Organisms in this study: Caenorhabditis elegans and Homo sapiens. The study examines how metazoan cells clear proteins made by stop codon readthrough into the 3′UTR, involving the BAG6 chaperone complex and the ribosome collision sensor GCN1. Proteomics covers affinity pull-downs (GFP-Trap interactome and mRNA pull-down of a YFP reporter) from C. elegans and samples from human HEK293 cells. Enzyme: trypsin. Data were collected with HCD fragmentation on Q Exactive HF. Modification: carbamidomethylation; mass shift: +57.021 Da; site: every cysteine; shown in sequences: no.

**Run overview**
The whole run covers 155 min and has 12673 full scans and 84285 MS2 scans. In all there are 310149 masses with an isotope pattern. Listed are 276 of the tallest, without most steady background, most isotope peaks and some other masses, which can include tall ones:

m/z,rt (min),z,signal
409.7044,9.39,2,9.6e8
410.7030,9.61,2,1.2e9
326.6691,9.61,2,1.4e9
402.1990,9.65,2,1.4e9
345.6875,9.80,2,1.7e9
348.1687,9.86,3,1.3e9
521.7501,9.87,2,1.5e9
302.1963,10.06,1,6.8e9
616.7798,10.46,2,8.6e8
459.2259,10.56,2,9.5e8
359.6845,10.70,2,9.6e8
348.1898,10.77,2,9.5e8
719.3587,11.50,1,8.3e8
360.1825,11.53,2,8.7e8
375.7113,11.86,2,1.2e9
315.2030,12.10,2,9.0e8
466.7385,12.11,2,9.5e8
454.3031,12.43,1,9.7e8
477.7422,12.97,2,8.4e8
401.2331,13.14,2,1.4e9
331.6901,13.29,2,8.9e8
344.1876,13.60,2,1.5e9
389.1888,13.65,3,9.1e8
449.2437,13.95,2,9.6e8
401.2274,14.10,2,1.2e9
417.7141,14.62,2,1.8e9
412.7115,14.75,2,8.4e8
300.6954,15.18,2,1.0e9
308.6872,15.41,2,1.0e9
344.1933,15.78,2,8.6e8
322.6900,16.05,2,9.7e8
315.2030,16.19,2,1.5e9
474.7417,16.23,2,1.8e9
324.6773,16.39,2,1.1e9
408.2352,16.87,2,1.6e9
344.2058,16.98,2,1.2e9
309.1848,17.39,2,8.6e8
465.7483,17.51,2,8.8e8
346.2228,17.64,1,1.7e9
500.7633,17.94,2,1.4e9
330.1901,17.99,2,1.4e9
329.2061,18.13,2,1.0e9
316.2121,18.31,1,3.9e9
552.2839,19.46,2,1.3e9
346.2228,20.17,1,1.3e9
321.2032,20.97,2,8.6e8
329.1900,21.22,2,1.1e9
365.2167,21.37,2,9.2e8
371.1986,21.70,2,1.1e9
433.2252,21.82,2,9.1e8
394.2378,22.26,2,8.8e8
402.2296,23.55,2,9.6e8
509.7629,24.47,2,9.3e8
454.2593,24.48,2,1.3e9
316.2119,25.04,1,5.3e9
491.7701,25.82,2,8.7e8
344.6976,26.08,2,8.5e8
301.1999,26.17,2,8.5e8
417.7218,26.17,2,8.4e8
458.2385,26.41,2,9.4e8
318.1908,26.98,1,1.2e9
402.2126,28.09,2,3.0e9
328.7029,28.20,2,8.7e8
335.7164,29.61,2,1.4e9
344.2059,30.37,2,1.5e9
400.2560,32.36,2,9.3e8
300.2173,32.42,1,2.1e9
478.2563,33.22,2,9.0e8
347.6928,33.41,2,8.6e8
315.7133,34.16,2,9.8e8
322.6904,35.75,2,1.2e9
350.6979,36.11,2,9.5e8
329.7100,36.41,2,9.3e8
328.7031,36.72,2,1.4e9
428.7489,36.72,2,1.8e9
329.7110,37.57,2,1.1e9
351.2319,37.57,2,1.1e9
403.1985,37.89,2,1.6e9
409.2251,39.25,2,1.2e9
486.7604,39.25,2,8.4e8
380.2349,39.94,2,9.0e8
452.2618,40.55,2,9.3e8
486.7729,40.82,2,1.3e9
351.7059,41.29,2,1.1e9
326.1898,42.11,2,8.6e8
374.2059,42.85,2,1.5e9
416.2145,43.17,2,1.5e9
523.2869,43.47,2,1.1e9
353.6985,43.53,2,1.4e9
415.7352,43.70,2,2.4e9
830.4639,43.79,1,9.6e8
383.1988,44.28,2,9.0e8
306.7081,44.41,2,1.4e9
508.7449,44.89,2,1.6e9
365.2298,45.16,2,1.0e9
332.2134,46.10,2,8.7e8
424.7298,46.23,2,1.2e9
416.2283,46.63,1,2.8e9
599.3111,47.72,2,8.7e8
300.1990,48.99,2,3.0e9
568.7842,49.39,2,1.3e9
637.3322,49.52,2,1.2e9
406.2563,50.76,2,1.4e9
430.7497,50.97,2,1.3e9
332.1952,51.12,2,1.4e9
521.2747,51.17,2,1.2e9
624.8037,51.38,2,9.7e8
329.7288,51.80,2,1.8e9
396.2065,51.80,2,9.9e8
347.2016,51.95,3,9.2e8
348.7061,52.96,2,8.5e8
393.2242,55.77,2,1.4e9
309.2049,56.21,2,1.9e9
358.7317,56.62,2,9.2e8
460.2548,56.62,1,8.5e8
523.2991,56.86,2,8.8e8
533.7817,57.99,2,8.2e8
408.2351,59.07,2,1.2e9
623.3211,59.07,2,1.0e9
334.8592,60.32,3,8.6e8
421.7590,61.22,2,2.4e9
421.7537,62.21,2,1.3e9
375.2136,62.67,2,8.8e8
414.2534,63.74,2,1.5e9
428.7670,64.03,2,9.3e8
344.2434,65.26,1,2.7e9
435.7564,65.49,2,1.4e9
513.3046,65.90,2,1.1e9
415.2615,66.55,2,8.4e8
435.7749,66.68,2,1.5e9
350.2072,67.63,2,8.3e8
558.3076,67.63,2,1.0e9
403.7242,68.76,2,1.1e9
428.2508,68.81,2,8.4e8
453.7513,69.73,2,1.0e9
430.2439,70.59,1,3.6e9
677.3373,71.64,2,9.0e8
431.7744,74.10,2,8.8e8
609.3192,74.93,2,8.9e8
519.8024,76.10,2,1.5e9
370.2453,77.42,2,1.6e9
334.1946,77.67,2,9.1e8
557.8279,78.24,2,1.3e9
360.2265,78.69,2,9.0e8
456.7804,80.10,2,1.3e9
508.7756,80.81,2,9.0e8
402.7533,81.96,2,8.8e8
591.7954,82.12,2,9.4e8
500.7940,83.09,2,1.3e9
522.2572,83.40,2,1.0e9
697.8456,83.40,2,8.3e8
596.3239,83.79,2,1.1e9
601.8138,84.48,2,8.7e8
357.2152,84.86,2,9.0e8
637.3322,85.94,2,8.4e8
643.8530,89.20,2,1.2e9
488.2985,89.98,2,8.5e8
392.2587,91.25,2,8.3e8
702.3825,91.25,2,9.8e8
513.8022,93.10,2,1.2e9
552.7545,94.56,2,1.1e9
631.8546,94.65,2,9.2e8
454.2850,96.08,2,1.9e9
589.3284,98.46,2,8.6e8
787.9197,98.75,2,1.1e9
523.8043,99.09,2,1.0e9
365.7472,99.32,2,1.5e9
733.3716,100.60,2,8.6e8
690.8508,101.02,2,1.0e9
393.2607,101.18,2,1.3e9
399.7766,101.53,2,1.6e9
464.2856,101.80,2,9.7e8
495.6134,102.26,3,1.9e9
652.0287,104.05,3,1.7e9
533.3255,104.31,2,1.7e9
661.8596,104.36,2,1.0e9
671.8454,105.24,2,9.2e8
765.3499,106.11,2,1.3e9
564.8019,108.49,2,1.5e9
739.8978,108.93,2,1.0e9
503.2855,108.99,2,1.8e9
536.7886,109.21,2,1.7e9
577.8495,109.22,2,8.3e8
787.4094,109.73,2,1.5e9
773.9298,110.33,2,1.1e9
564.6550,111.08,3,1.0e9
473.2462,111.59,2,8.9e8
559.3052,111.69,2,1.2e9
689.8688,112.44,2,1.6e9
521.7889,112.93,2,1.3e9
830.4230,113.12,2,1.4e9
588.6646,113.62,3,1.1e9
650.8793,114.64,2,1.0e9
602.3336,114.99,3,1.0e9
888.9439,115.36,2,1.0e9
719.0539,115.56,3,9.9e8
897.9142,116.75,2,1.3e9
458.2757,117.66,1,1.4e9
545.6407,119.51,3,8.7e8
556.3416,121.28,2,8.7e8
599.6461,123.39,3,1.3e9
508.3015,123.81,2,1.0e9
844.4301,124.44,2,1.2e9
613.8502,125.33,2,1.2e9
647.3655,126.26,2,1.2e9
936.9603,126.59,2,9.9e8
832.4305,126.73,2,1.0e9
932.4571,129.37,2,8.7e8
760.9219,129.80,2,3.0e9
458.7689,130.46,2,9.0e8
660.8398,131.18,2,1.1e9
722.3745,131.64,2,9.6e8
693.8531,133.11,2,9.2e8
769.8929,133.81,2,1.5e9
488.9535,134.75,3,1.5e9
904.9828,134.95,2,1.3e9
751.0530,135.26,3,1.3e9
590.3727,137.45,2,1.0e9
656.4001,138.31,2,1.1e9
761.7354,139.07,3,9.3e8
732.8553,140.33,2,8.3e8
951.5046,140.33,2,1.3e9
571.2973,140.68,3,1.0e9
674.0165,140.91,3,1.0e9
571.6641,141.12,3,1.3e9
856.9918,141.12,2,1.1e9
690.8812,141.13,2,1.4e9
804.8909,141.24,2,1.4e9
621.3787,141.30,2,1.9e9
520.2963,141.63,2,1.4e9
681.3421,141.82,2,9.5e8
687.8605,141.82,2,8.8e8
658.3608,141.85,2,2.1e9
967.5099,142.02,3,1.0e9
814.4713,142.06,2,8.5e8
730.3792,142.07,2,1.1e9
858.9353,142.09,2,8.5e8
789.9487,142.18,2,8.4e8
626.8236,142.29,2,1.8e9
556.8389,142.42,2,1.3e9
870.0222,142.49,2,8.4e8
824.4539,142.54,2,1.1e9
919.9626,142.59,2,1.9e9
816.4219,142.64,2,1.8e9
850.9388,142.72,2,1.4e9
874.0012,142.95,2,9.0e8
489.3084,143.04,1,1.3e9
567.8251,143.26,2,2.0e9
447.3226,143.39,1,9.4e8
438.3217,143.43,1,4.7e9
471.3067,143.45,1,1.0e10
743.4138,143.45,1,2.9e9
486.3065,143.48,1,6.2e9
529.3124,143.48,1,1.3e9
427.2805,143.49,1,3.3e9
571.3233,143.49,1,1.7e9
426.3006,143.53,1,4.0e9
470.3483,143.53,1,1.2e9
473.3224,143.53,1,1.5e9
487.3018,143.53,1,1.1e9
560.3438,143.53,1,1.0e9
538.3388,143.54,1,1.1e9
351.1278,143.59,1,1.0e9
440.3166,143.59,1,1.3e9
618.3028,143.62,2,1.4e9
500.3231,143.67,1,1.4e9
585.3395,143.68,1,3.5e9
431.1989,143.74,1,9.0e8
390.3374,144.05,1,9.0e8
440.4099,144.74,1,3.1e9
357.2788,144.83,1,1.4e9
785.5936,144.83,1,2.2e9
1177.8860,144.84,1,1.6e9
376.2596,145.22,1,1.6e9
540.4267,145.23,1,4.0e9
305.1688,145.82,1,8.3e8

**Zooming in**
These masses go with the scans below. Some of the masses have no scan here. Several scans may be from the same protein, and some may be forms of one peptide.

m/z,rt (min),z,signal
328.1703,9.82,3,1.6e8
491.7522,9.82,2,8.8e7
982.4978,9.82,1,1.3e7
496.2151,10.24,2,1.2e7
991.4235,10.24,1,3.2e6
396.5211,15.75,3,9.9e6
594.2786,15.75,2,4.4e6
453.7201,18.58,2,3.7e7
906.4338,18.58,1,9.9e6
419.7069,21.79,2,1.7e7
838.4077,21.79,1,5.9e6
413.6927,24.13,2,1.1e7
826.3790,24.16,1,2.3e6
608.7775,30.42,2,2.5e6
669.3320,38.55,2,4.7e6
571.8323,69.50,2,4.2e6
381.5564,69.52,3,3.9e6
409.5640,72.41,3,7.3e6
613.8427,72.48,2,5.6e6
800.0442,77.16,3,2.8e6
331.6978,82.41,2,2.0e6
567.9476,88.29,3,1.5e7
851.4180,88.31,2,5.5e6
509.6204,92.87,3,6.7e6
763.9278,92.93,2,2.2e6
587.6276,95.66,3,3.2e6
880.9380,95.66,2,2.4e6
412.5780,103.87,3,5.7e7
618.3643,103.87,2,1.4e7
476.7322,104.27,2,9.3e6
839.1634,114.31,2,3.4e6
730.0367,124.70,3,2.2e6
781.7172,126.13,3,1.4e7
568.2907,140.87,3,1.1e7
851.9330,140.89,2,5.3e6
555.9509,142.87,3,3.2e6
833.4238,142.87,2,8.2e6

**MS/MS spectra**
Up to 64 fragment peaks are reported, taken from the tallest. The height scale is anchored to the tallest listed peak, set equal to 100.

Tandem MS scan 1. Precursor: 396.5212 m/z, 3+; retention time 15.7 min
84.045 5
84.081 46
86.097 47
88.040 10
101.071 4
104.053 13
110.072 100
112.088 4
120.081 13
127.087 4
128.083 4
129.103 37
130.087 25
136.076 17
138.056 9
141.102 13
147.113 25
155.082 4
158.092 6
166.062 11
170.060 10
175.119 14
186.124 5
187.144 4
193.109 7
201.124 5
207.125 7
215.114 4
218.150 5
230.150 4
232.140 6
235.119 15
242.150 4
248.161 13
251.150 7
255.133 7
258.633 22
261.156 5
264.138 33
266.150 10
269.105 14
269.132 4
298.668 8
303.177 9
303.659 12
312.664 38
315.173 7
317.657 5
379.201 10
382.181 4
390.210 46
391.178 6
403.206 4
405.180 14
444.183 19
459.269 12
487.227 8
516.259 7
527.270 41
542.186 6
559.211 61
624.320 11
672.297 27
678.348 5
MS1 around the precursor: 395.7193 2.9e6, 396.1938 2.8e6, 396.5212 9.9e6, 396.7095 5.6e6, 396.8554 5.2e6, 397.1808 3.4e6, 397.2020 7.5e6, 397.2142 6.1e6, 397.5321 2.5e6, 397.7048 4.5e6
Peak annotations: [(84.081, "Imm-K-NH3"), (86.097, "Imm-L/I"), (88.040, "Imm-D"), (104.053, "Imm-M"), (110.072, "Imm-H"), (112.088, "Imm-R-NH3"), (129.103, "y1-H2O"), (130.087, "y1-NH3"), (147.113, "y1"), (230.150, "y2-H2O"), (248.161, "y2"), (251.150, "internal LH"), (258.633, "y4++"), (269.105, "internal HM"), (315.173, "y5++"), (379.201, "y3"), (405.180, "b7++"), (444.183, "b4"), (516.259, "y4"), (542.186, "b5-NH3"), (559.211, "b5"), (672.297, "b6")]
First choice: RDGDDLHMTK
Chance of being right: 99%
Could also be: none

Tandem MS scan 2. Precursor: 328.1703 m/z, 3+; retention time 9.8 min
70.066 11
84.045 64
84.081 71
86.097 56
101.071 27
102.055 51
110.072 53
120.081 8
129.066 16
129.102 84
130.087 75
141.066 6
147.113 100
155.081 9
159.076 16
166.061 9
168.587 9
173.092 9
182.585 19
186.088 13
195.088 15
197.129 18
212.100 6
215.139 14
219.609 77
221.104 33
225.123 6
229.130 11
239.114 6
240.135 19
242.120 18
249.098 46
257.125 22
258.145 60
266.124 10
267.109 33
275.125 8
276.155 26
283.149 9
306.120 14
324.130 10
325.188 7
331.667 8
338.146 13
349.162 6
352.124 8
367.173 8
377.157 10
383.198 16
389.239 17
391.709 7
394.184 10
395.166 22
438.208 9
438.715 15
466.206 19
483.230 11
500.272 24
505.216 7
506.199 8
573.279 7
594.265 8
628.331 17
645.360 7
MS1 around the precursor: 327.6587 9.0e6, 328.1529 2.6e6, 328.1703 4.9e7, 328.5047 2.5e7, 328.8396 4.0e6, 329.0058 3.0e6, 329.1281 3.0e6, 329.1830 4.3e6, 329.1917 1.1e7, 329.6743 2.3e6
Peak annotations: [(84.045, "Imm-E-H2O"), (84.081, "Imm-K-NH3"), (86.097, "Imm-L/I"), (101.071, "Imm-Q"), (102.055, "a1"), (110.072, "Imm-H"), (129.102, "y1-H2O"), (130.087, "y1-NH3"), (147.113, "y1"), (258.145, "y2-H2O"), (276.155, "y2"), (367.173, "a3"), (377.157, "b3-H2O"), (389.239, "y3"), (395.166, "b3"), (438.208, "a4"), (466.206, "b4"), (500.272, "y4-NH3"), (594.265, "b5")]
First choice: EQHAQLEK
Chance of being right: 85%
Could also be: EHQAQLEK (confidence 10%)

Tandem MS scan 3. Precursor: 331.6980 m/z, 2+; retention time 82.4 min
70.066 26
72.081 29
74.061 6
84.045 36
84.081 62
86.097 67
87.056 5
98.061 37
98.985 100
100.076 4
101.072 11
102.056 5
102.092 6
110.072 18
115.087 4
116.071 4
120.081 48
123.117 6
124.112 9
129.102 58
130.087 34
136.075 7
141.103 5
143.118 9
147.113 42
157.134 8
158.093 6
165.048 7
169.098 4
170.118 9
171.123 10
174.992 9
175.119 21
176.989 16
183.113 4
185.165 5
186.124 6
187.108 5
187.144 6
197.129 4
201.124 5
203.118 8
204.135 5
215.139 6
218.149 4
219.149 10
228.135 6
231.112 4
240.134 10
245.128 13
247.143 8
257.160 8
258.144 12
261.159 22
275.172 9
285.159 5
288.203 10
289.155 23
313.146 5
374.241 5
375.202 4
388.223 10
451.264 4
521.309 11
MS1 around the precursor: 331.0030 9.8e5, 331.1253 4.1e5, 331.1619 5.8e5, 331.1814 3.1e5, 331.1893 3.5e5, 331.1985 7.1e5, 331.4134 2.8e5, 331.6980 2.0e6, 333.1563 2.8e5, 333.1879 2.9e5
Peak annotations: no ion series assigned
First choice: not identified

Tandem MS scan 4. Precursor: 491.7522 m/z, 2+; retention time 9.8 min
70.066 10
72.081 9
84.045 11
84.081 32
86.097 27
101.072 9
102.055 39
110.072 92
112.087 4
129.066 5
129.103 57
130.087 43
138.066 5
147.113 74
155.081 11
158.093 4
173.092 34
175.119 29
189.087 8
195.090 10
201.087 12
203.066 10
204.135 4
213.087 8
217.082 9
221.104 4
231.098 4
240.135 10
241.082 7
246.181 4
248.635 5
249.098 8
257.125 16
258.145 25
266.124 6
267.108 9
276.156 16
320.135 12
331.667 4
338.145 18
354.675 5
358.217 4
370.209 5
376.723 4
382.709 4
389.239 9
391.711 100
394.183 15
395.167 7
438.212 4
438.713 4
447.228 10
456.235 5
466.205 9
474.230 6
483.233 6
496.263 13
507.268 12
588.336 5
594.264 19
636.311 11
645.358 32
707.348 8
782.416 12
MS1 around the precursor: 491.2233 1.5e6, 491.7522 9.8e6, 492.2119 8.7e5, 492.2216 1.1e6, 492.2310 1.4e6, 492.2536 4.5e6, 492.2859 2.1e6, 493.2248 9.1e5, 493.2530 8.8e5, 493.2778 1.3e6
The same neutral mass as scan 2, in a different charge state and at about the same time. Shared peaks include scan 2's b3, b4, b5, y1, y2 and y3.
Peak annotations: [(84.045, "Imm-E-H2O"), (84.081, "Imm-K-NH3"), (86.097, "Imm-L/I"), (101.072, "Imm-Q"), (102.055, "a1"), (110.072, "Imm-H"), (129.103, "y1-H2O"), (130.087, "y1-NH3"), (147.113, "y1"), (241.082, "b2-NH3"), (258.145, "y2-H2O"), (276.156, "y2"), (389.239, "y3"), (395.167, "b3"), (438.212, "a4"), (466.205, "b4"), (588.336, "y5"), (594.264, "b5"), (707.348, "b6")]
First choice: EQHAQLEK
Chance of being right: 98%
Could also be: none

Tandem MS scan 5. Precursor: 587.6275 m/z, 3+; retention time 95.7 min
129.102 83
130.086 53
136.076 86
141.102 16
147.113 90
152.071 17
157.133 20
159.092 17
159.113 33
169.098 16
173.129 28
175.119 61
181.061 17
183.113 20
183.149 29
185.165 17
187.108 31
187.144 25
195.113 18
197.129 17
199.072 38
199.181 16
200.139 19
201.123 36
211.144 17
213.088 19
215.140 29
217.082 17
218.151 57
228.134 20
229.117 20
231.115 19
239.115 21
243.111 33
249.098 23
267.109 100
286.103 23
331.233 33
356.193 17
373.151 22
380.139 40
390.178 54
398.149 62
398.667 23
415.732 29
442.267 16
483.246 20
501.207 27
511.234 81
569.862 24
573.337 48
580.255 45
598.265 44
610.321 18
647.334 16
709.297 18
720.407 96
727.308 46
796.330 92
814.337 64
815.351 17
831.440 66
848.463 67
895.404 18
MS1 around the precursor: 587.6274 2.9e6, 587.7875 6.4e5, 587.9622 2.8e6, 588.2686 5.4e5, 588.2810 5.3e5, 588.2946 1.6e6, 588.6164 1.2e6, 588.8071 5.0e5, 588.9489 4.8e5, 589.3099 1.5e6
Peak annotations: [(129.102, "y1-H2O"), (130.086, "y1-NH3"), (147.113, "y1"), (159.113, "internal SV-CO"), (169.098, "internal SV-H2O"), (187.108, "internal SV"), (199.072, "internal SE-H2O"), (200.139, "y2-H2O"), (201.123, "y2-NH3"), (217.082, "internal SE"), (218.151, "y2"), (228.134, "internal VQ"), (239.115, "a2"), (243.111, "internal NQ"), (249.098, "b2-H2O"), (267.109, "b2"), (331.233, "y3"), (356.193, "internal NQL"), (380.139, "b3-H2O"), (390.178, "internal QFN"), (398.149, "b3"), (398.667, "b7-H2O++"), (442.267, "y4-NH3"), (511.234, "b4"), (573.337, "y5"), (580.255, "b5-H2O"), (598.265, "b5"), (709.297, "b6-H2O"), (720.407, "y6"), (727.308, "b6"), (796.330, "b7-H2O"), (814.337, "b7"), (831.440, "y7-NH3"), (848.463, "y7"), (895.404, "b8-H2O")]
First choice: HEMLSESVQFNQLAK
Chance of being right: 99%
Could also be: none

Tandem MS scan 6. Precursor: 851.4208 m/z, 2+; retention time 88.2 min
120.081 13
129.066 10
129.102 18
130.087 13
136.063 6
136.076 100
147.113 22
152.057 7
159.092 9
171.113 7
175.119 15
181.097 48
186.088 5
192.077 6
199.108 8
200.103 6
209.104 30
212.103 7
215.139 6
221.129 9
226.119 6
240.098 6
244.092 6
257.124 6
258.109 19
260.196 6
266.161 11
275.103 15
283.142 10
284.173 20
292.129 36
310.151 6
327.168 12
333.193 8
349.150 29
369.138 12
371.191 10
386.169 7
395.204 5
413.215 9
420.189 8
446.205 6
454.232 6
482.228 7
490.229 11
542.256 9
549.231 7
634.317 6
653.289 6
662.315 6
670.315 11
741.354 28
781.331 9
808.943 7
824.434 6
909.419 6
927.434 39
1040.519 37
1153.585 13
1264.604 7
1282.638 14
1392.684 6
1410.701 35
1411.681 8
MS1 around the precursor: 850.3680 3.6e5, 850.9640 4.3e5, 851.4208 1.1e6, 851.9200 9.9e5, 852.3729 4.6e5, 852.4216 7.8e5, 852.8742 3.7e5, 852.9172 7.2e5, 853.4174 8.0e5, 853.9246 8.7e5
Peak annotations: [(129.066, "internal GA"), (129.102, "y1-H2O"), (130.087, "y1-NH3"), (136.076, "Imm-Y"), (147.113, "y1"), (159.092, "Imm-W"), (186.088, "internal QG"), (200.103, "internal AQ"), (240.098, "internal QE-H2O"), (257.124, "internal QGA"), (258.109, "internal QE"), (266.161, "y2-H2O"), (275.103, "b2-NH3"), (284.173, "y2"), (292.129, "b2"), (349.150, "b3"), (371.191, "internal GAEI"), (386.169, "internal QGAE"), (395.204, "y3-H2O"), (413.215, "y3"), (420.189, "b4"), (542.256, "y4"), (549.231, "b5"), (634.317, "a6"), (653.289, "y5-NH3"), (662.315, "b6"), (670.315, "y5"), (741.354, "y6"), (909.419, "y7-H2O"), (927.434, "y7"), (1040.519, "y8"), (1282.638, "y10"), (1392.684, "y12-H2O"), (1410.701, "y12")]
First choice: YQGAEILWAQEEHK
Chance of being right: 99%
Could also be: none

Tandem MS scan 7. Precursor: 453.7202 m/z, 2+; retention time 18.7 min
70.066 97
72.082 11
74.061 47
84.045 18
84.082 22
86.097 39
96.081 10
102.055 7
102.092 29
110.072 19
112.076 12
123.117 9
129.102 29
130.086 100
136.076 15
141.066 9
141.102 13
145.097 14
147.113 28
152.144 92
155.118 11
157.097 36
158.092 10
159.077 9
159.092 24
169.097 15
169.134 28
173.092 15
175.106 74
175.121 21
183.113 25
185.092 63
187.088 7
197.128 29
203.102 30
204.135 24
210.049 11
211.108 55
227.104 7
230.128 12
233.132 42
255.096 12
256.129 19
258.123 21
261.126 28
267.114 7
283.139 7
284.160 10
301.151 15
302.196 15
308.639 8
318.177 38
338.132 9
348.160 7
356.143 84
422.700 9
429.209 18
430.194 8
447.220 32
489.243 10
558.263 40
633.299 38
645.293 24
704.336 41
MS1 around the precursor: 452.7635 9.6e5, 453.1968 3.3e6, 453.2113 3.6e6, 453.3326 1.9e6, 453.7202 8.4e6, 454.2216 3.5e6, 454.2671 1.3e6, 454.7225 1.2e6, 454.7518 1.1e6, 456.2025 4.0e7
Peak annotations: [(74.061, "a1"), (84.045, "Imm-E-H2O"), (84.082, "Imm-K-NH3"), (102.055, "Imm-E"), (129.102, "y1-H2O"), (130.086, "y1-NH3"), (147.113, "y1"), (159.092, "Imm-W"), (175.106, "a2"), (185.092, "b2-H2O"), (203.102, "b2"), (204.135, "y2"), (256.129, "b3-H2O"), (301.151, "y3-NH3"), (308.639, "y5-NH3++"), (318.177, "y3"), (429.209, "y4-H2O"), (430.194, "y4-NH3"), (447.220, "y4"), (633.299, "y5"), (704.336, "y6")]
First choice: TTAWENGK
Chance of being right: 99%
Could also be: none

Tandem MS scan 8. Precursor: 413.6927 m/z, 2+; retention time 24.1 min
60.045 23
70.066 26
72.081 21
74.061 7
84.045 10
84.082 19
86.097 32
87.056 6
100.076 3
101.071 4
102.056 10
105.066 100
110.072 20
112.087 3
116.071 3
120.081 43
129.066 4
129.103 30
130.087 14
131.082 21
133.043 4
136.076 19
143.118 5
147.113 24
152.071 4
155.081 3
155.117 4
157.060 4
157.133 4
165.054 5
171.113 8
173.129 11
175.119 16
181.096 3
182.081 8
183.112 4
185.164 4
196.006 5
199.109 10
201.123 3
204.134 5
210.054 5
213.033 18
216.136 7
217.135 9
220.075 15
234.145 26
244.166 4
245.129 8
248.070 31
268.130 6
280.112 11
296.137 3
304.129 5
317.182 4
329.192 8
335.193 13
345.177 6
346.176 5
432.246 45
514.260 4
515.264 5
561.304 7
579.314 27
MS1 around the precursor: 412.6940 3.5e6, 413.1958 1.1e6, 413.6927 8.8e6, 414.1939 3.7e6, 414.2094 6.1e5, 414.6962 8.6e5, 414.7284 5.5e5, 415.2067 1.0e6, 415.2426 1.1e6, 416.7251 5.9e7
Peak annotations: [(60.045, "a1"), (70.066, "Imm-P"), (74.061, "Imm-T"), (84.082, "Imm-K-NH3"), (120.081, "Imm-F"), (129.103, "y1-H2O"), (130.087, "y1-NH3"), (133.043, "Imm-C(cam)"), (147.113, "y1"), (216.136, "y2-H2O"), (220.075, "a2"), (234.145, "y2"), (248.070, "b2"), (317.182, "y3-H2O"), (335.193, "y3"), (346.176, "internal FPT"), (432.246, "y4"), (561.304, "y5-H2O"), (579.314, "y5")]
First choice: SCFPTSK
Chance of being right: 99%
Could also be: none

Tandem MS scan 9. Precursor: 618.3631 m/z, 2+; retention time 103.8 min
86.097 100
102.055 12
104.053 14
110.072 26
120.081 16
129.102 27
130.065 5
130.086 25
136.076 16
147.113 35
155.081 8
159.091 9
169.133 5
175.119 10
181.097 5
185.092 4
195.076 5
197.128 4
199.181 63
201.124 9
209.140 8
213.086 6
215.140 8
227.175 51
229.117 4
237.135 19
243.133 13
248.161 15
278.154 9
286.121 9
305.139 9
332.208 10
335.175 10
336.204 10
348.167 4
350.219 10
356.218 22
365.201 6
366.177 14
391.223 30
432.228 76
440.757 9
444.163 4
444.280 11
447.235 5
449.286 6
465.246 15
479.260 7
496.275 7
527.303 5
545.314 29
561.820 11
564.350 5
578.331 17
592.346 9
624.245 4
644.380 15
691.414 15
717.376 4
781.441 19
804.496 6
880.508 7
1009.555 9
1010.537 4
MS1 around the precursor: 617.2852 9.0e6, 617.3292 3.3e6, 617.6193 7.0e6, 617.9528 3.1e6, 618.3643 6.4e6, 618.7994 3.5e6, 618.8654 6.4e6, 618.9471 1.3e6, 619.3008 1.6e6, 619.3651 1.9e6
Peak annotations: [(86.097, "Imm-L/I"), (102.055, "Imm-E"), (104.053, "Imm-M"), (110.072, "Imm-H"), (129.102, "y1-H2O"), (130.086, "y1-NH3"), (147.113, "y1"), (155.081, "internal PG"), (199.181, "a2"), (201.124, "internal EV-CO"), (209.140, "internal VH-CO"), (215.140, "internal LE-CO"), (227.175, "b2"), (229.117, "internal EV"), (237.135, "internal VH"), (243.133, "internal LE"), (278.154, "y2"), (286.121, "internal PGM"), (335.175, "y3"), (336.204, "internal VHV"), (348.167, "internal EVH-H2O"), (350.219, "internal HVL"), (356.218, "b3"), (366.177, "internal EVH"), (391.223, "y7++"), (432.228, "y4"), (440.757, "y8++"), (449.286, "internal VHVL"), (465.246, "internal EVHV"), (479.260, "internal LEVH"), (496.275, "y9-H2O++"), (545.314, "y5"), (561.820, "y10++"), (564.350, "a5"), (592.346, "b5"), (644.380, "y6"), (691.414, "b6"), (781.441, "y7"), (804.496, "b7"), (880.508, "y8"), (1009.555, "y9")]
First choice: ILEVHVLPGMK
Chance of being right: 99%
Could also be: none

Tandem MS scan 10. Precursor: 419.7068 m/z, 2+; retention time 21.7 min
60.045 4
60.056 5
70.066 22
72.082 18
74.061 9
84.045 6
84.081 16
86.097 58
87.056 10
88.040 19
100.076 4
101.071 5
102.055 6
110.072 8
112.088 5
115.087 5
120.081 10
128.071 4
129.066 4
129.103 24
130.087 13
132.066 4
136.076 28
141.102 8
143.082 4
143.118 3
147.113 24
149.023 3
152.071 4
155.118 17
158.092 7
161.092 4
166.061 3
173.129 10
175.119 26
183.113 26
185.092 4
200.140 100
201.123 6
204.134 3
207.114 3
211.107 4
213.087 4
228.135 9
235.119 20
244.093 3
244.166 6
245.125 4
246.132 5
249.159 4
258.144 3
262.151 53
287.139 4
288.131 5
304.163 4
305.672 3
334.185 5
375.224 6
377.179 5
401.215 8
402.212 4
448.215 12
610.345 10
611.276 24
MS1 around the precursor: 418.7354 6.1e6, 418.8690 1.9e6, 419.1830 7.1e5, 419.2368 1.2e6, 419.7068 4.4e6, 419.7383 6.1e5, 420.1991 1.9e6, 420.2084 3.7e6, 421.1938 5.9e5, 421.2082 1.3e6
Peak annotations: [(60.045, "Imm-S"), (86.097, "Imm-L/I"), (87.056, "a1"), (88.040, "Imm-D"), (112.088, "Imm-R-NH3"), (136.076, "Imm-Y"), (158.092, "y1-NH3"), (175.119, "y1"), (200.140, "a2"), (211.107, "b2-NH3"), (228.135, "b2"), (245.125, "y2-NH3"), (262.151, "y2"), (377.179, "y3"), (448.215, "y4"), (611.276, "y5")]
First choice: NLYADSR
Chance of being right: 90%
Could also be: none

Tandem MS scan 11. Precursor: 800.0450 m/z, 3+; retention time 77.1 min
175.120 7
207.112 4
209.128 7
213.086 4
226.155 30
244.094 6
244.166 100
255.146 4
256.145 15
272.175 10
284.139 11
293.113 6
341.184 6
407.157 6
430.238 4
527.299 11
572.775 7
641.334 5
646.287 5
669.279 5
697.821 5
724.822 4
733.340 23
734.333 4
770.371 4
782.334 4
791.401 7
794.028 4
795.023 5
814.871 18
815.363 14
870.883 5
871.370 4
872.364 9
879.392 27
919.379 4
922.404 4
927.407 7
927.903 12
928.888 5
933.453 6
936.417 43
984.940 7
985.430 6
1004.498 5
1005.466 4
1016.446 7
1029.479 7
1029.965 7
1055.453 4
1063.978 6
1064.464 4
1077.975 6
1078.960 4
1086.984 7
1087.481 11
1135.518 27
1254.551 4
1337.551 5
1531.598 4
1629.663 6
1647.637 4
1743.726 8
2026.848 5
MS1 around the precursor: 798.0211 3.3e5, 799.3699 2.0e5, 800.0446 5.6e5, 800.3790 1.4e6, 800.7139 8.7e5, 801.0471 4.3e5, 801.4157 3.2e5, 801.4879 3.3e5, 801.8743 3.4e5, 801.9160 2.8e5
Peak annotations: [(207.112, "y3-NH3++"), (209.128, "b2-NH3"), (213.086, "internal PD"), (226.155, "b2"), (244.094, "internal EN"), (244.166, "y2"), (256.145, "internal PW-CO"), (284.139, "internal PW"), (293.113, "internal YE"), (341.184, "b3"), (407.157, "internal YEN"), (430.238, "y3"), (527.299, "y4"), (572.775, "b10++"), (641.334, "y5"), (697.821, "b12++"), (724.822, "b13-NH3++"), (733.340, "b13++"), (770.371, "y6"), (794.028, "p-H2O+++"), (814.871, "b14++"), (870.883, "b15-NH3++"), (879.392, "b15++"), (927.407, "b16-H2O++"), (927.903, "b16-NH3++"), (933.453, "y7"), (936.417, "b16++"), (984.940, "b17++"), (1004.498, "y8"), (1029.479, "y17++"), (1077.975, "b18++"), (1086.984, "y18++"), (1087.481, "y18++ iso1"), (1135.518, "y19++")]
First choice: KPDNYRPGTDSYAYENPWPK
Chance of being right: 99%
Could also be: none

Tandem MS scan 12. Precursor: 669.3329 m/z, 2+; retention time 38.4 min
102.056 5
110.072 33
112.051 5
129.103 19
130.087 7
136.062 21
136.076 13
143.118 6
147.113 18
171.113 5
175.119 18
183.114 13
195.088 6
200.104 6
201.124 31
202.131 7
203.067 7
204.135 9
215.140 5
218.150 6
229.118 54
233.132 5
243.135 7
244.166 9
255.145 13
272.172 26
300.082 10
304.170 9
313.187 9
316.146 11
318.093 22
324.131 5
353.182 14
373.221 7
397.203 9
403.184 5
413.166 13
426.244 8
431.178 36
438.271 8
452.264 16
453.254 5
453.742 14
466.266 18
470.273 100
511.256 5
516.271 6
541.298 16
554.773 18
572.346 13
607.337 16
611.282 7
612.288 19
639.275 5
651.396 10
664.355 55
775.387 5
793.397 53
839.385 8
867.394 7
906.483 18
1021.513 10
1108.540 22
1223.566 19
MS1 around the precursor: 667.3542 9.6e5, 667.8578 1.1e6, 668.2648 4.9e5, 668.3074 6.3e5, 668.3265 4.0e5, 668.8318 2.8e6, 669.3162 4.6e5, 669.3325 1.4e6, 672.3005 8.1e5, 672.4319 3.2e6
Peak annotations: no ion series assigned
First choice: not identified

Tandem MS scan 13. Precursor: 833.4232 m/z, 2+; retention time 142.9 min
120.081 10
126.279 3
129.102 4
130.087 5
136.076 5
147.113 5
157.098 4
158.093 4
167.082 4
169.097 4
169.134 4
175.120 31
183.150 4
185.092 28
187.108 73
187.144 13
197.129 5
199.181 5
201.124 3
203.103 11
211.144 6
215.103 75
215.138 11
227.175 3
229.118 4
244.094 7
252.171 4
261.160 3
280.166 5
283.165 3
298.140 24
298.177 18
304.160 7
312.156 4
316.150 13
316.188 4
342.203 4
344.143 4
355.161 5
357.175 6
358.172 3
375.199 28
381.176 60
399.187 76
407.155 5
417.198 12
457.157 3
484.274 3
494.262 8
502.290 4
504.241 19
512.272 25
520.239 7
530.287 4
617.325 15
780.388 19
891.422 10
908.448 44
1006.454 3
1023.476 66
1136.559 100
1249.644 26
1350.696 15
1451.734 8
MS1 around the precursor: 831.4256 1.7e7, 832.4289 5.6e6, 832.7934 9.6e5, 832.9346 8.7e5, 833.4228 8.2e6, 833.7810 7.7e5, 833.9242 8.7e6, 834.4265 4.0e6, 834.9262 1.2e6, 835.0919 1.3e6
Peak annotations: [(136.076, "Imm-Y"), (158.093, "y1-NH3"), (175.120, "y1"), (185.092, "internal TT-H2O"), (187.108, "a2"), (187.144, "internal TI-CO"), (197.129, "internal TI-H2O"), (199.181, "internal II-CO"), (201.124, "internal VT"), (203.103, "internal TT"), (215.103, "b2"), (215.138, "internal TI"), (227.175, "internal II"), (229.118, "internal ID"), (244.094, "internal DQ"), (298.140, "b3-H2O"), (298.177, "internal TTI-H2O"), (304.160, "y2"), (316.150, "b3"), (316.188, "internal TTI"), (342.203, "internal IID"), (357.175, "internal IDQ"), (358.172, "y3-NH3"), (375.199, "y3"), (399.187, "b4-H2O"), (407.155, "internal DQY"), (417.198, "b4"), (502.290, "a5"), (504.241, "y4"), (512.272, "b5-H2O"), (520.239, "internal IDQY"), (530.287, "b5"), (617.325, "y5"), (780.388, "y6"), (891.422, "y7-NH3"), (908.448, "y7"), (1006.454, "y8-NH3"), (1023.476, "y8"), (1136.559, "y9"), (1249.644, "y10"), (1350.696, "y11"), (1451.734, "y12")]
First choice: DVTTIIDQYIEAER
Chance of being right: 99%
Could also be: none

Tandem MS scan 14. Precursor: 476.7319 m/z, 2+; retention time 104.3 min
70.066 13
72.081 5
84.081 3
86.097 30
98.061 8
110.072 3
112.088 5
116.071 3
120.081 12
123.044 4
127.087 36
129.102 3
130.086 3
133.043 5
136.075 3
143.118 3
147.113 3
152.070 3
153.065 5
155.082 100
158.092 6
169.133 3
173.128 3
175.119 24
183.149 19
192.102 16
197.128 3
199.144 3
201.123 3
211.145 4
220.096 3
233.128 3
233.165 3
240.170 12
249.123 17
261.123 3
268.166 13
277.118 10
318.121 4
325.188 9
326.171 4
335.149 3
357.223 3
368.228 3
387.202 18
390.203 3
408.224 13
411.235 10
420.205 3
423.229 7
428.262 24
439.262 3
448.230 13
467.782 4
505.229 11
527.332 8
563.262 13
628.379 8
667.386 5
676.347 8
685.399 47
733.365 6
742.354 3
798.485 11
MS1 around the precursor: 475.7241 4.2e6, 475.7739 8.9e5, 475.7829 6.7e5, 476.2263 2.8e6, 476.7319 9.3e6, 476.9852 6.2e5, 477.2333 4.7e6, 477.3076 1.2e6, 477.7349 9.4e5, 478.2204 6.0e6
Peak annotations: [(86.097, "Imm-L/I"), (112.088, "Imm-R-NH3"), (120.081, "Imm-F"), (158.092, "y1-NH3"), (175.119, "y1"), (249.123, "a2"), (277.118, "b2"), (390.203, "b3"), (448.230, "y3"), (505.229, "b4"), (563.262, "y4"), (676.347, "y5")]
First choice: EFLDSWR
Chance of being right: 40%
Could also be: none of these (confidence 60%)

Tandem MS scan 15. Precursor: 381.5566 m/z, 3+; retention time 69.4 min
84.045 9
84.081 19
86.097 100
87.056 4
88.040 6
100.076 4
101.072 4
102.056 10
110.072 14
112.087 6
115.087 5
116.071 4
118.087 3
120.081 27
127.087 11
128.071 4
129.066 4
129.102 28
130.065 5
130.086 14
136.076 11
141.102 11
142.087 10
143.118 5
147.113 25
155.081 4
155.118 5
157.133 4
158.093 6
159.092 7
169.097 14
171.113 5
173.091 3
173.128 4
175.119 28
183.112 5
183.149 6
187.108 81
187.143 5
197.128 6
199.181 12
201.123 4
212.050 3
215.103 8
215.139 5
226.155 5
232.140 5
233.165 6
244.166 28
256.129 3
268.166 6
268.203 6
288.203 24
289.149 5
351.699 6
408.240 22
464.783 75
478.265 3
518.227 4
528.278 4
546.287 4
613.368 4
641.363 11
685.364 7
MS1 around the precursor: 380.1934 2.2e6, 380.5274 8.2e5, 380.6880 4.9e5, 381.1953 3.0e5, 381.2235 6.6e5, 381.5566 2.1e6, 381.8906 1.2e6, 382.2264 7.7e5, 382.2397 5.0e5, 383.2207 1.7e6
Peak annotations: [(84.045, "Imm-E-H2O"), (86.097, "Imm-L/I"), (88.040, "a1"), (102.056, "Imm-E"), (112.087, "Imm-R-NH3"), (158.093, "y1-NH3"), (175.119, "y1"), (187.108, "a2"), (215.103, "b2"), (288.203, "y2"), (351.699, "y5++"), (408.240, "y6++"), (464.783, "y7++"), (528.278, "y4-H2O"), (546.287, "y4"), (685.364, "y5-NH3")]
First choice: DVLIREEIR
Chance of being right: 99%
Could also be: none

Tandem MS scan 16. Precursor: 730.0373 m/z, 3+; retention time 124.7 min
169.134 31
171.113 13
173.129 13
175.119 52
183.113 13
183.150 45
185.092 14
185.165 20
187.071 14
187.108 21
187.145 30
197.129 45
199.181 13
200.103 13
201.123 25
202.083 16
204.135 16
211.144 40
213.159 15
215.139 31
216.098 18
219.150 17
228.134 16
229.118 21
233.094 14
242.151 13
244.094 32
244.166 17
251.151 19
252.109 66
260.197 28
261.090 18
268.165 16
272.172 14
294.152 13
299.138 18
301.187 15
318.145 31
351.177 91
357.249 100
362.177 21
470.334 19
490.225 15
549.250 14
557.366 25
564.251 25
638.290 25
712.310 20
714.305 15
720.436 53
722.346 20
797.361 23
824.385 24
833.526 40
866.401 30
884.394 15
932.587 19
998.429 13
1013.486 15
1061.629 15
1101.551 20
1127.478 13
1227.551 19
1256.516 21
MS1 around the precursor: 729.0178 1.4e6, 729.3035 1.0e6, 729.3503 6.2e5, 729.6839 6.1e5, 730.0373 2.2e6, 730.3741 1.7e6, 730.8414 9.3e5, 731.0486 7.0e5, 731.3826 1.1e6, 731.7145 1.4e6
Peak annotations: [(252.109, "b2"), (260.197, "y2"), (318.145, "internal PYG"), (351.177, "b3"), (357.249, "y3"), (470.334, "y4"), (557.366, "y5"), (564.251, "b10++"), (720.436, "y6"), (797.361, "b7"), (833.526, "y7"), (884.394, "b8"), (932.587, "y8"), (998.429, "b9"), (1061.629, "y9"), (1127.478, "b10"), (1256.516, "b11")]
First choice: NHVPYGESNEEVLYSLPIK
Chance of being right: 99%
Could also be: none

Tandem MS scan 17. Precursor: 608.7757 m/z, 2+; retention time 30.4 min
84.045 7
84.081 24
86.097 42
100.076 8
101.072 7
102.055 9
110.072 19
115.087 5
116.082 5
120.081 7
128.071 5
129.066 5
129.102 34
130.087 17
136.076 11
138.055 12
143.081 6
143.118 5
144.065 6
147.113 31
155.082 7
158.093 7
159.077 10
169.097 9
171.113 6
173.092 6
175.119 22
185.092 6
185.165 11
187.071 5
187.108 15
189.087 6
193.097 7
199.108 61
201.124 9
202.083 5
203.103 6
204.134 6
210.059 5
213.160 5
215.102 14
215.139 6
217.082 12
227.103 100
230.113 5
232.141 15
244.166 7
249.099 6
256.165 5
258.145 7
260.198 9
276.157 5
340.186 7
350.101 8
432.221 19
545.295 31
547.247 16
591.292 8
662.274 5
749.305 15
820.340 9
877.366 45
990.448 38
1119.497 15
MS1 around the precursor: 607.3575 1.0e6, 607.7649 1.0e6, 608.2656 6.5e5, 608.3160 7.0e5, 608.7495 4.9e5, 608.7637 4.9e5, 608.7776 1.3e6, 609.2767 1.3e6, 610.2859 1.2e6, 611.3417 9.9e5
Peak annotations: [(84.045, "Imm-E-H2O"), (86.097, "Imm-L/I"), (101.072, "internal GA-CO"), (102.055, "Imm-E"), (129.066, "internal GA"), (143.118, "internal IG-CO"), (158.093, "y1-NH3"), (159.077, "internal AS"), (171.113, "internal IG"), (175.119, "y1"), (187.071, "internal DA"), (199.108, "a2"), (227.103, "b2"), (232.141, "y2"), (340.186, "b3"), (432.221, "y4"), (547.247, "y5"), (662.274, "y6"), (749.305, "y7"), (820.340, "y8"), (877.366, "y9"), (990.448, "y10"), (1119.497, "y11")]
First choice: PEIGASDDAEGR
Chance of being right: 99%
Could also be: none

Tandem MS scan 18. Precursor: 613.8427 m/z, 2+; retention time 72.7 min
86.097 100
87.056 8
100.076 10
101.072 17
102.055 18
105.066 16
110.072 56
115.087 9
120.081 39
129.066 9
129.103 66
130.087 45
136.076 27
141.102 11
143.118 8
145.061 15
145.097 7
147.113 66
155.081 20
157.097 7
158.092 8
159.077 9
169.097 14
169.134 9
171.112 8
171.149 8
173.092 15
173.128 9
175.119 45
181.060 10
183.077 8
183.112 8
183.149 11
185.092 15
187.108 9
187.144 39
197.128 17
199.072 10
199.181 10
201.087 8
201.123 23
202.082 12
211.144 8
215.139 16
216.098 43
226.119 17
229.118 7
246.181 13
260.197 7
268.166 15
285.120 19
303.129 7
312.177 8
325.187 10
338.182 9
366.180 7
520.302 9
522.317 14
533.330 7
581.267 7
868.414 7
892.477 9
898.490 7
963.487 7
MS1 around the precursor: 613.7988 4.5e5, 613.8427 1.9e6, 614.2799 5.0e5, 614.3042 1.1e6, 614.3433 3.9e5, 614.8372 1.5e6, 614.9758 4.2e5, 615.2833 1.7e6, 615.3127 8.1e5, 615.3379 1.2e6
Peak annotations: [(86.097, "Imm-L/I"), (101.072, "Imm-Q"), (110.072, "Imm-H"), (129.103, "y1-H2O"), (130.087, "y1-NH3"), (147.113, "y1"), (199.072, "b2-NH3"), (216.098, "b2"), (246.181, "y2"), (338.182, "internal HLS"), (533.330, "y5"), (581.267, "b5"), (868.414, "b8"), (898.490, "y8"), (963.487, "b9-H2O")]
First choice: SQIDHLSSIVK
Chance of being right: 99%
Could also be: none

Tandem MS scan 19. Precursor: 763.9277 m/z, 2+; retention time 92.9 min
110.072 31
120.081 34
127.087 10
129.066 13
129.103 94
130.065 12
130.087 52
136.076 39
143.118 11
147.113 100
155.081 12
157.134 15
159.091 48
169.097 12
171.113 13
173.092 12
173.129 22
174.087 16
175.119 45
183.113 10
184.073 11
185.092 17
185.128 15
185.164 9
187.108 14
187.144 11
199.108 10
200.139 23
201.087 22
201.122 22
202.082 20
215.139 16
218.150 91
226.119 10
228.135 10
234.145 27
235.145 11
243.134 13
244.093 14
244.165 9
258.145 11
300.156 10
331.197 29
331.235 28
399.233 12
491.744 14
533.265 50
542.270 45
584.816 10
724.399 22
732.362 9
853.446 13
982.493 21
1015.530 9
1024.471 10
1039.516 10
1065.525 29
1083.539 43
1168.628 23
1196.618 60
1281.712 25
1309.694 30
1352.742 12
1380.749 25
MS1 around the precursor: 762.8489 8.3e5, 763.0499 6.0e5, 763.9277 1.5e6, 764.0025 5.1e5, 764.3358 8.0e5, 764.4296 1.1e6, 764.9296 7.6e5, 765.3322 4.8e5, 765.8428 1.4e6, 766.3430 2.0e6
Peak annotations: [(129.103, "y1-H2O"), (130.087, "y1-NH3"), (147.113, "y1"), (157.134, "internal LA-CO"), (185.128, "internal LA"), (200.139, "y2-H2O"), (201.122, "y2-NH3"), (215.139, "a2"), (218.150, "y2"), (243.134, "b2"), (331.235, "y3"), (399.233, "b3"), (491.744, "b8++"), (533.265, "b9-H2O++"), (542.270, "b9++"), (724.399, "b6"), (853.446, "b7"), (982.493, "b8"), (1015.530, "y9"), (1065.525, "b9-H2O"), (1083.539, "b9"), (1168.628, "a10"), (1196.618, "b10"), (1281.712, "a11"), (1309.694, "b11"), (1352.742, "a12"), (1380.749, "b12")]
First choice: IERLPDEETLLAK
Chance of being right: 99%
Could also be: none

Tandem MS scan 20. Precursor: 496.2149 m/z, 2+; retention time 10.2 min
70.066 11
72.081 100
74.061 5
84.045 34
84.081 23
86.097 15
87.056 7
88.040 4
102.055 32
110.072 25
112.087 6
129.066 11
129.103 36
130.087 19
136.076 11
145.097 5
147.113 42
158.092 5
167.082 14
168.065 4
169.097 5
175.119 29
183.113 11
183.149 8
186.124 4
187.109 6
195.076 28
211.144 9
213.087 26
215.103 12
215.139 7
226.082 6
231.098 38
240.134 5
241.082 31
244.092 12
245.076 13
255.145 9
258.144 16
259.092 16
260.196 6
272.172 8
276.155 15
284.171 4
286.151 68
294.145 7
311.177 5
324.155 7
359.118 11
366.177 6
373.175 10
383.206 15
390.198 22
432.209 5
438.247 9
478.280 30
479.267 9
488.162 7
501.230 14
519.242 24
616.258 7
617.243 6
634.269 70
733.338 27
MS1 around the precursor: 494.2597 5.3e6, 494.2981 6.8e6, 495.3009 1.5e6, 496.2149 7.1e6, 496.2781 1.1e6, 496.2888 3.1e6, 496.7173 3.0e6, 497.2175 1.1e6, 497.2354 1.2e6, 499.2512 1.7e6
Peak annotations: [(72.081, "Imm-V"), (84.045, "Imm-E-H2O"), (84.081, "Imm-K-NH3"), (87.056, "Imm-N"), (88.040, "Imm-D"), (102.055, "a1"), (129.103, "y1-H2O"), (130.087, "y1-NH3"), (147.113, "y1"), (187.109, "internal VD-CO"), (215.103, "internal VD"), (226.082, "internal EN-H2O"), (231.098, "a2"), (241.082, "b2-H2O"), (244.092, "internal EN"), (245.076, "internal DE"), (258.144, "y2-H2O"), (259.092, "b2"), (276.155, "y2"), (359.118, "internal DEN"), (373.175, "y3-NH3"), (390.198, "y3"), (488.162, "internal DENE"), (501.230, "y4-H2O"), (519.242, "y4"), (616.258, "y5-H2O"), (617.243, "y5-NH3"), (634.269, "y5"), (733.338, "y6")]
First choice: EEVDENEK
Chance of being right: 99%
Could also be: none

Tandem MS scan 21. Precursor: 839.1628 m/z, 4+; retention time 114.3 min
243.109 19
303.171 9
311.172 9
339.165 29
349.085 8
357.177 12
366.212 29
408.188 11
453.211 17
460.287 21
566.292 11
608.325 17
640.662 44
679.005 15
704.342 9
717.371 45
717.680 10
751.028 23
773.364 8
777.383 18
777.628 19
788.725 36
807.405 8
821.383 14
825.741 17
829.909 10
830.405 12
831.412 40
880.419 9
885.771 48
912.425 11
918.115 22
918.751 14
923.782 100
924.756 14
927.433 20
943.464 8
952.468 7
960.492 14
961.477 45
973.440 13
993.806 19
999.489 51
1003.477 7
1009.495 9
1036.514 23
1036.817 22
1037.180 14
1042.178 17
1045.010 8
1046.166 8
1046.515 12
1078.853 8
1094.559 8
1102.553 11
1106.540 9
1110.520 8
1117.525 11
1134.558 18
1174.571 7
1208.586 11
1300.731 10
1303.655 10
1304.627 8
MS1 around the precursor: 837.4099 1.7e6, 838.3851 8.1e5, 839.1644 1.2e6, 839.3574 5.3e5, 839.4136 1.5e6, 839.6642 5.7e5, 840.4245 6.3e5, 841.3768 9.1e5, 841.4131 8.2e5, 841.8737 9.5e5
Peak annotations: [(243.109, "internal QN"), (339.165, "b3-H2O"), (357.177, "b3"), (366.212, "y6++"), (453.211, "b4-H2O"), (460.287, "y4"), (566.292, "b5-H2O"), (608.325, "y11++"), (640.662, "y16+++"), (679.005, "y17+++"), (751.028, "y19+++"), (788.725, "y20+++"), (831.412, "y21+++"), (885.771, "y22+++"), (923.782, "y23+++"), (943.464, "y8-NH3"), (960.492, "y8"), (961.477, "y24+++"), (999.489, "y25+++"), (1009.495, "y17-NH3++"), (1042.178, "y26+++"), (1102.553, "b9"), (1117.525, "y19-NH3++")]
First choice: EVQNLNYQLTDDQRQYEAALNDRDATLR as its M+1 isotope
Chance of being right: 98%
Could also be: none

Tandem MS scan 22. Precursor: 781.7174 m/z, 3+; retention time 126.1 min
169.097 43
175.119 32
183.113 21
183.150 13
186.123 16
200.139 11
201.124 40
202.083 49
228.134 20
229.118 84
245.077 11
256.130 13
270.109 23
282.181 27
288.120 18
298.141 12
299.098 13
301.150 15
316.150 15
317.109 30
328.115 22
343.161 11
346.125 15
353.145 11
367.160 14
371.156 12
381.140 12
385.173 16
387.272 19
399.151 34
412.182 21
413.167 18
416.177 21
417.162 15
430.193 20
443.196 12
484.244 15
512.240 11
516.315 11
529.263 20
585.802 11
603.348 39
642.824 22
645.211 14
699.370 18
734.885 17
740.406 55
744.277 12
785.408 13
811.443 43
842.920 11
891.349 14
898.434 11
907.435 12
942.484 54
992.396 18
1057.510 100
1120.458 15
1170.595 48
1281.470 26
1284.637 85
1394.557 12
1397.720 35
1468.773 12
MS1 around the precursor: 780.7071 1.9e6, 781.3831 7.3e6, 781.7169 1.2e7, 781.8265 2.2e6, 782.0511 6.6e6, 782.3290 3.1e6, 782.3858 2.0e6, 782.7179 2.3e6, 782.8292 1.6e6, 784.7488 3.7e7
Peak annotations: [(175.119, "y1"), (200.139, "internal LN-CO"), (201.124, "a2"), (202.083, "internal SN"), (228.134, "internal LN"), (229.118, "b2"), (245.077, "internal ED"), (270.109, "internal DTA-H2O"), (288.120, "internal DTA"), (298.141, "b3-H2O"), (299.098, "internal DSN-H2O"), (301.150, "internal SNV"), (316.150, "b3"), (317.109, "internal DSN"), (328.115, "internal EDT-H2O"), (343.161, "internal NVE"), (346.125, "internal EDT"), (387.272, "y3"), (412.182, "b4-H2O"), (413.167, "b4-NH3"), (416.177, "internal DSNV"), (417.162, "internal EDTA"), (430.193, "b4"), (512.240, "b5-NH3"), (516.315, "y4"), (529.263, "b5"), (585.802, "y10++"), (603.348, "y5"), (642.824, "y11++"), (699.370, "y12++"), (734.885, "y13++"), (740.406, "y6"), (785.408, "y14++"), (811.443, "y7"), (842.920, "y15++"), (898.434, "y16-H2O++"), (907.435, "y16++"), (942.484, "y8"), (1057.510, "y9"), (1170.595, "y10"), (1284.637, "y11"), (1397.720, "y12"), (1468.773, "y13")]
First choice: IDSNVEDTALNIDMAHSELVR as its M+1 isotope
Chance of being right: 99%
Could also be: none

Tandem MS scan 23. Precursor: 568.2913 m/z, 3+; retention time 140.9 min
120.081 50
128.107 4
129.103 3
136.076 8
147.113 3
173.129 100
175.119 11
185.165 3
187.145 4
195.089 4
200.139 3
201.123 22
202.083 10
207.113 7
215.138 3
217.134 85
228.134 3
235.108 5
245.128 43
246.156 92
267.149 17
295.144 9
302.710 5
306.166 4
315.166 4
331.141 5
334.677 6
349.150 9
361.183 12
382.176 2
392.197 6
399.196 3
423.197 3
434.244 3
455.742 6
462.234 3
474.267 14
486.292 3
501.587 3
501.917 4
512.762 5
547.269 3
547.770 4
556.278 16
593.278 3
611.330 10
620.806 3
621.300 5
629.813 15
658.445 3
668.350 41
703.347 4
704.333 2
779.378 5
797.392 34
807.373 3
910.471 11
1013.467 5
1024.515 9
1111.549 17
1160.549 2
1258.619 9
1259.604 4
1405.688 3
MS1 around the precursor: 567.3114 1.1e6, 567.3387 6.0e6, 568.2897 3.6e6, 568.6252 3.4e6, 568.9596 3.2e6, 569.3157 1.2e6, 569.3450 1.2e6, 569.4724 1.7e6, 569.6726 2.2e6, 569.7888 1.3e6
Peak annotations: [(120.081, "Imm-F"), (173.129, "a2"), (175.119, "y1"), (195.089, "internal GH"), (200.139, "internal NL-CO"), (201.123, "b2"), (202.083, "internal SN"), (207.113, "internal FS-CO"), (217.134, "internal PF-CO"), (228.134, "internal NL"), (235.108, "internal FS"), (245.128, "internal PF"), (246.156, "y2"), (267.149, "internal FF-CO"), (295.144, "internal FF"), (306.166, "y5++"), (315.166, "internal SNL"), (331.141, "internal FSN-H2O"), (334.677, "y6++"), (349.150, "internal FSN"), (361.183, "y3"), (382.176, "internal FFS"), (392.197, "internal PFF"), (399.196, "y7++"), (423.197, "internal GHLD"), (455.742, "y8++"), (462.234, "internal FSNL"), (474.267, "y4"), (501.587, "y13+++"), (501.917, "y13+++ iso1"), (512.762, "y9++"), (547.269, "y10-H2O++"), (547.770, "y10-NH3++"), (556.278, "y10++"), (611.330, "y5"), (620.806, "y11-H2O++"), (621.300, "y11-NH3++"), (629.813, "y11++"), (668.350, "y6"), (703.347, "y12++"), (779.378, "y7-H2O"), (797.392, "y7"), (910.471, "y8"), (1024.515, "y9"), (1111.549, "y10"), (1258.619, "y11"), (1405.688, "y12")]
First choice: SLPFFSNLEGHLDAR
Chance of being right: 99%
Could also be: none

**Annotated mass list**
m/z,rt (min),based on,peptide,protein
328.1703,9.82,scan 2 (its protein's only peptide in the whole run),EQHAQLEK,krp95 (rests on one peptide)
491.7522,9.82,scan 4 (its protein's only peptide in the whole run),EQHAQLEK,krp95 (rests on one peptide)
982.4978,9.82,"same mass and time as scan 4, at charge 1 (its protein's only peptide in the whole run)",EQHAQLEK,krp95 (rests on one peptide)
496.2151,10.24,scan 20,EEVDENEK,F27D4.4
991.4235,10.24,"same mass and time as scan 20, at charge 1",EEVDENEK,F27D4.4
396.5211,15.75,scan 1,RDGDDLHMTK,dnj-19
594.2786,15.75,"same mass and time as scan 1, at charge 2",RDGDDLHMTK,dnj-19
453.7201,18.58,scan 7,TTAWENGK,R05D3.6
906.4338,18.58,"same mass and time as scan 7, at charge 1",TTAWENGK,R05D3.6
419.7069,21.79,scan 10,NLYADSR,F27D4.4
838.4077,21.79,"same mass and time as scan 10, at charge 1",NLYADSR,F27D4.4
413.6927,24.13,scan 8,SCFPTSK,dnj-19
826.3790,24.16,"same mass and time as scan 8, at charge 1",SCFPTSK,dnj-19
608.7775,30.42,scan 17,PEIGASDDAEGR,mans-1
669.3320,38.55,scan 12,unknown,-
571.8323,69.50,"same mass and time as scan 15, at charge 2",DVLIREEIR,mans-1
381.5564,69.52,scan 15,DVLIREEIR,mans-1
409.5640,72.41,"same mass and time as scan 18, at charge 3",SQIDHLSSIVK,syx-5
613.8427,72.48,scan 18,SQIDHLSSIVK,syx-5
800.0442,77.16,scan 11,KPDNYRPGTDSYAYENPWPK,ndub-11
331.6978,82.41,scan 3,unknown,-
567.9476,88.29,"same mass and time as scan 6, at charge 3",YQGAEILWAQEEHK,ogdh-1
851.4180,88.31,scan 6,YQGAEILWAQEEHK,ogdh-1
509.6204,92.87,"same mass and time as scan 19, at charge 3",IERLPDEETLLAK,Slit-like 3 protein (G5EDV7)
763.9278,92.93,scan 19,IERLPDEETLLAK,Slit-like 3 protein (G5EDV7)
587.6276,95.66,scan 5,HEMLSESVQFNQLAK,syx-5
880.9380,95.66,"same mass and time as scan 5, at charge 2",HEMLSESVQFNQLAK,syx-5
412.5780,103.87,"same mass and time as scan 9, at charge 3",ILEVHVLPGMK,dnj-19
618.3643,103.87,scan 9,ILEVHVLPGMK,dnj-19
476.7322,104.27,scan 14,EFLDSWR (only a guess),-
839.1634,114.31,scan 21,EVQNLNYQLTDDQRQYEAALNDRDATLR as its M+1 isotope,ifb-1
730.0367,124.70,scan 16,NHVPYGESNEEVLYSLPIK,ani-2
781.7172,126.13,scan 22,IDSNVEDTALNIDMAHSELVR as its M+1 isotope,syx-5
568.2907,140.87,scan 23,SLPFFSNLEGHLDAR,mrps-5
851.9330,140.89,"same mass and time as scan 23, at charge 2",SLPFFSNLEGHLDAR,mrps-5
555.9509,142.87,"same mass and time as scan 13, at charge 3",DVTTIIDQYIEAER,phy-2
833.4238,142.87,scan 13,DVTTIIDQYIEAER,phy-2

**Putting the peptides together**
- Scans 1, 8 and 9: 3 peptides of DNaJ domain (Prokaryotic heat shock protein) (dnj-19, O16303). These scans cover residues 242-252, 289-298 and 381-387 of its 439 residues.
- Scans 5, 18 and 22: 3 peptides of Putative syntaxin-5 (syx-5, Q20797). These scans cover residues 138-152, 182-192 and 362-382 of its 413 residues.
- Scans 10 and 20: 2 peptides of Zinc finger CCCH domain-containing protein 15 homolog (F27D4.4, Q93618). These scans cover residues 126-132 and 307-314 of its 374 residues.
- Scans 15 and 17: 2 peptides of alpha-1,2-Mannosidase (mans-1, P90787). These scans cover residues 48-56 and 78-89 of its 540 residues.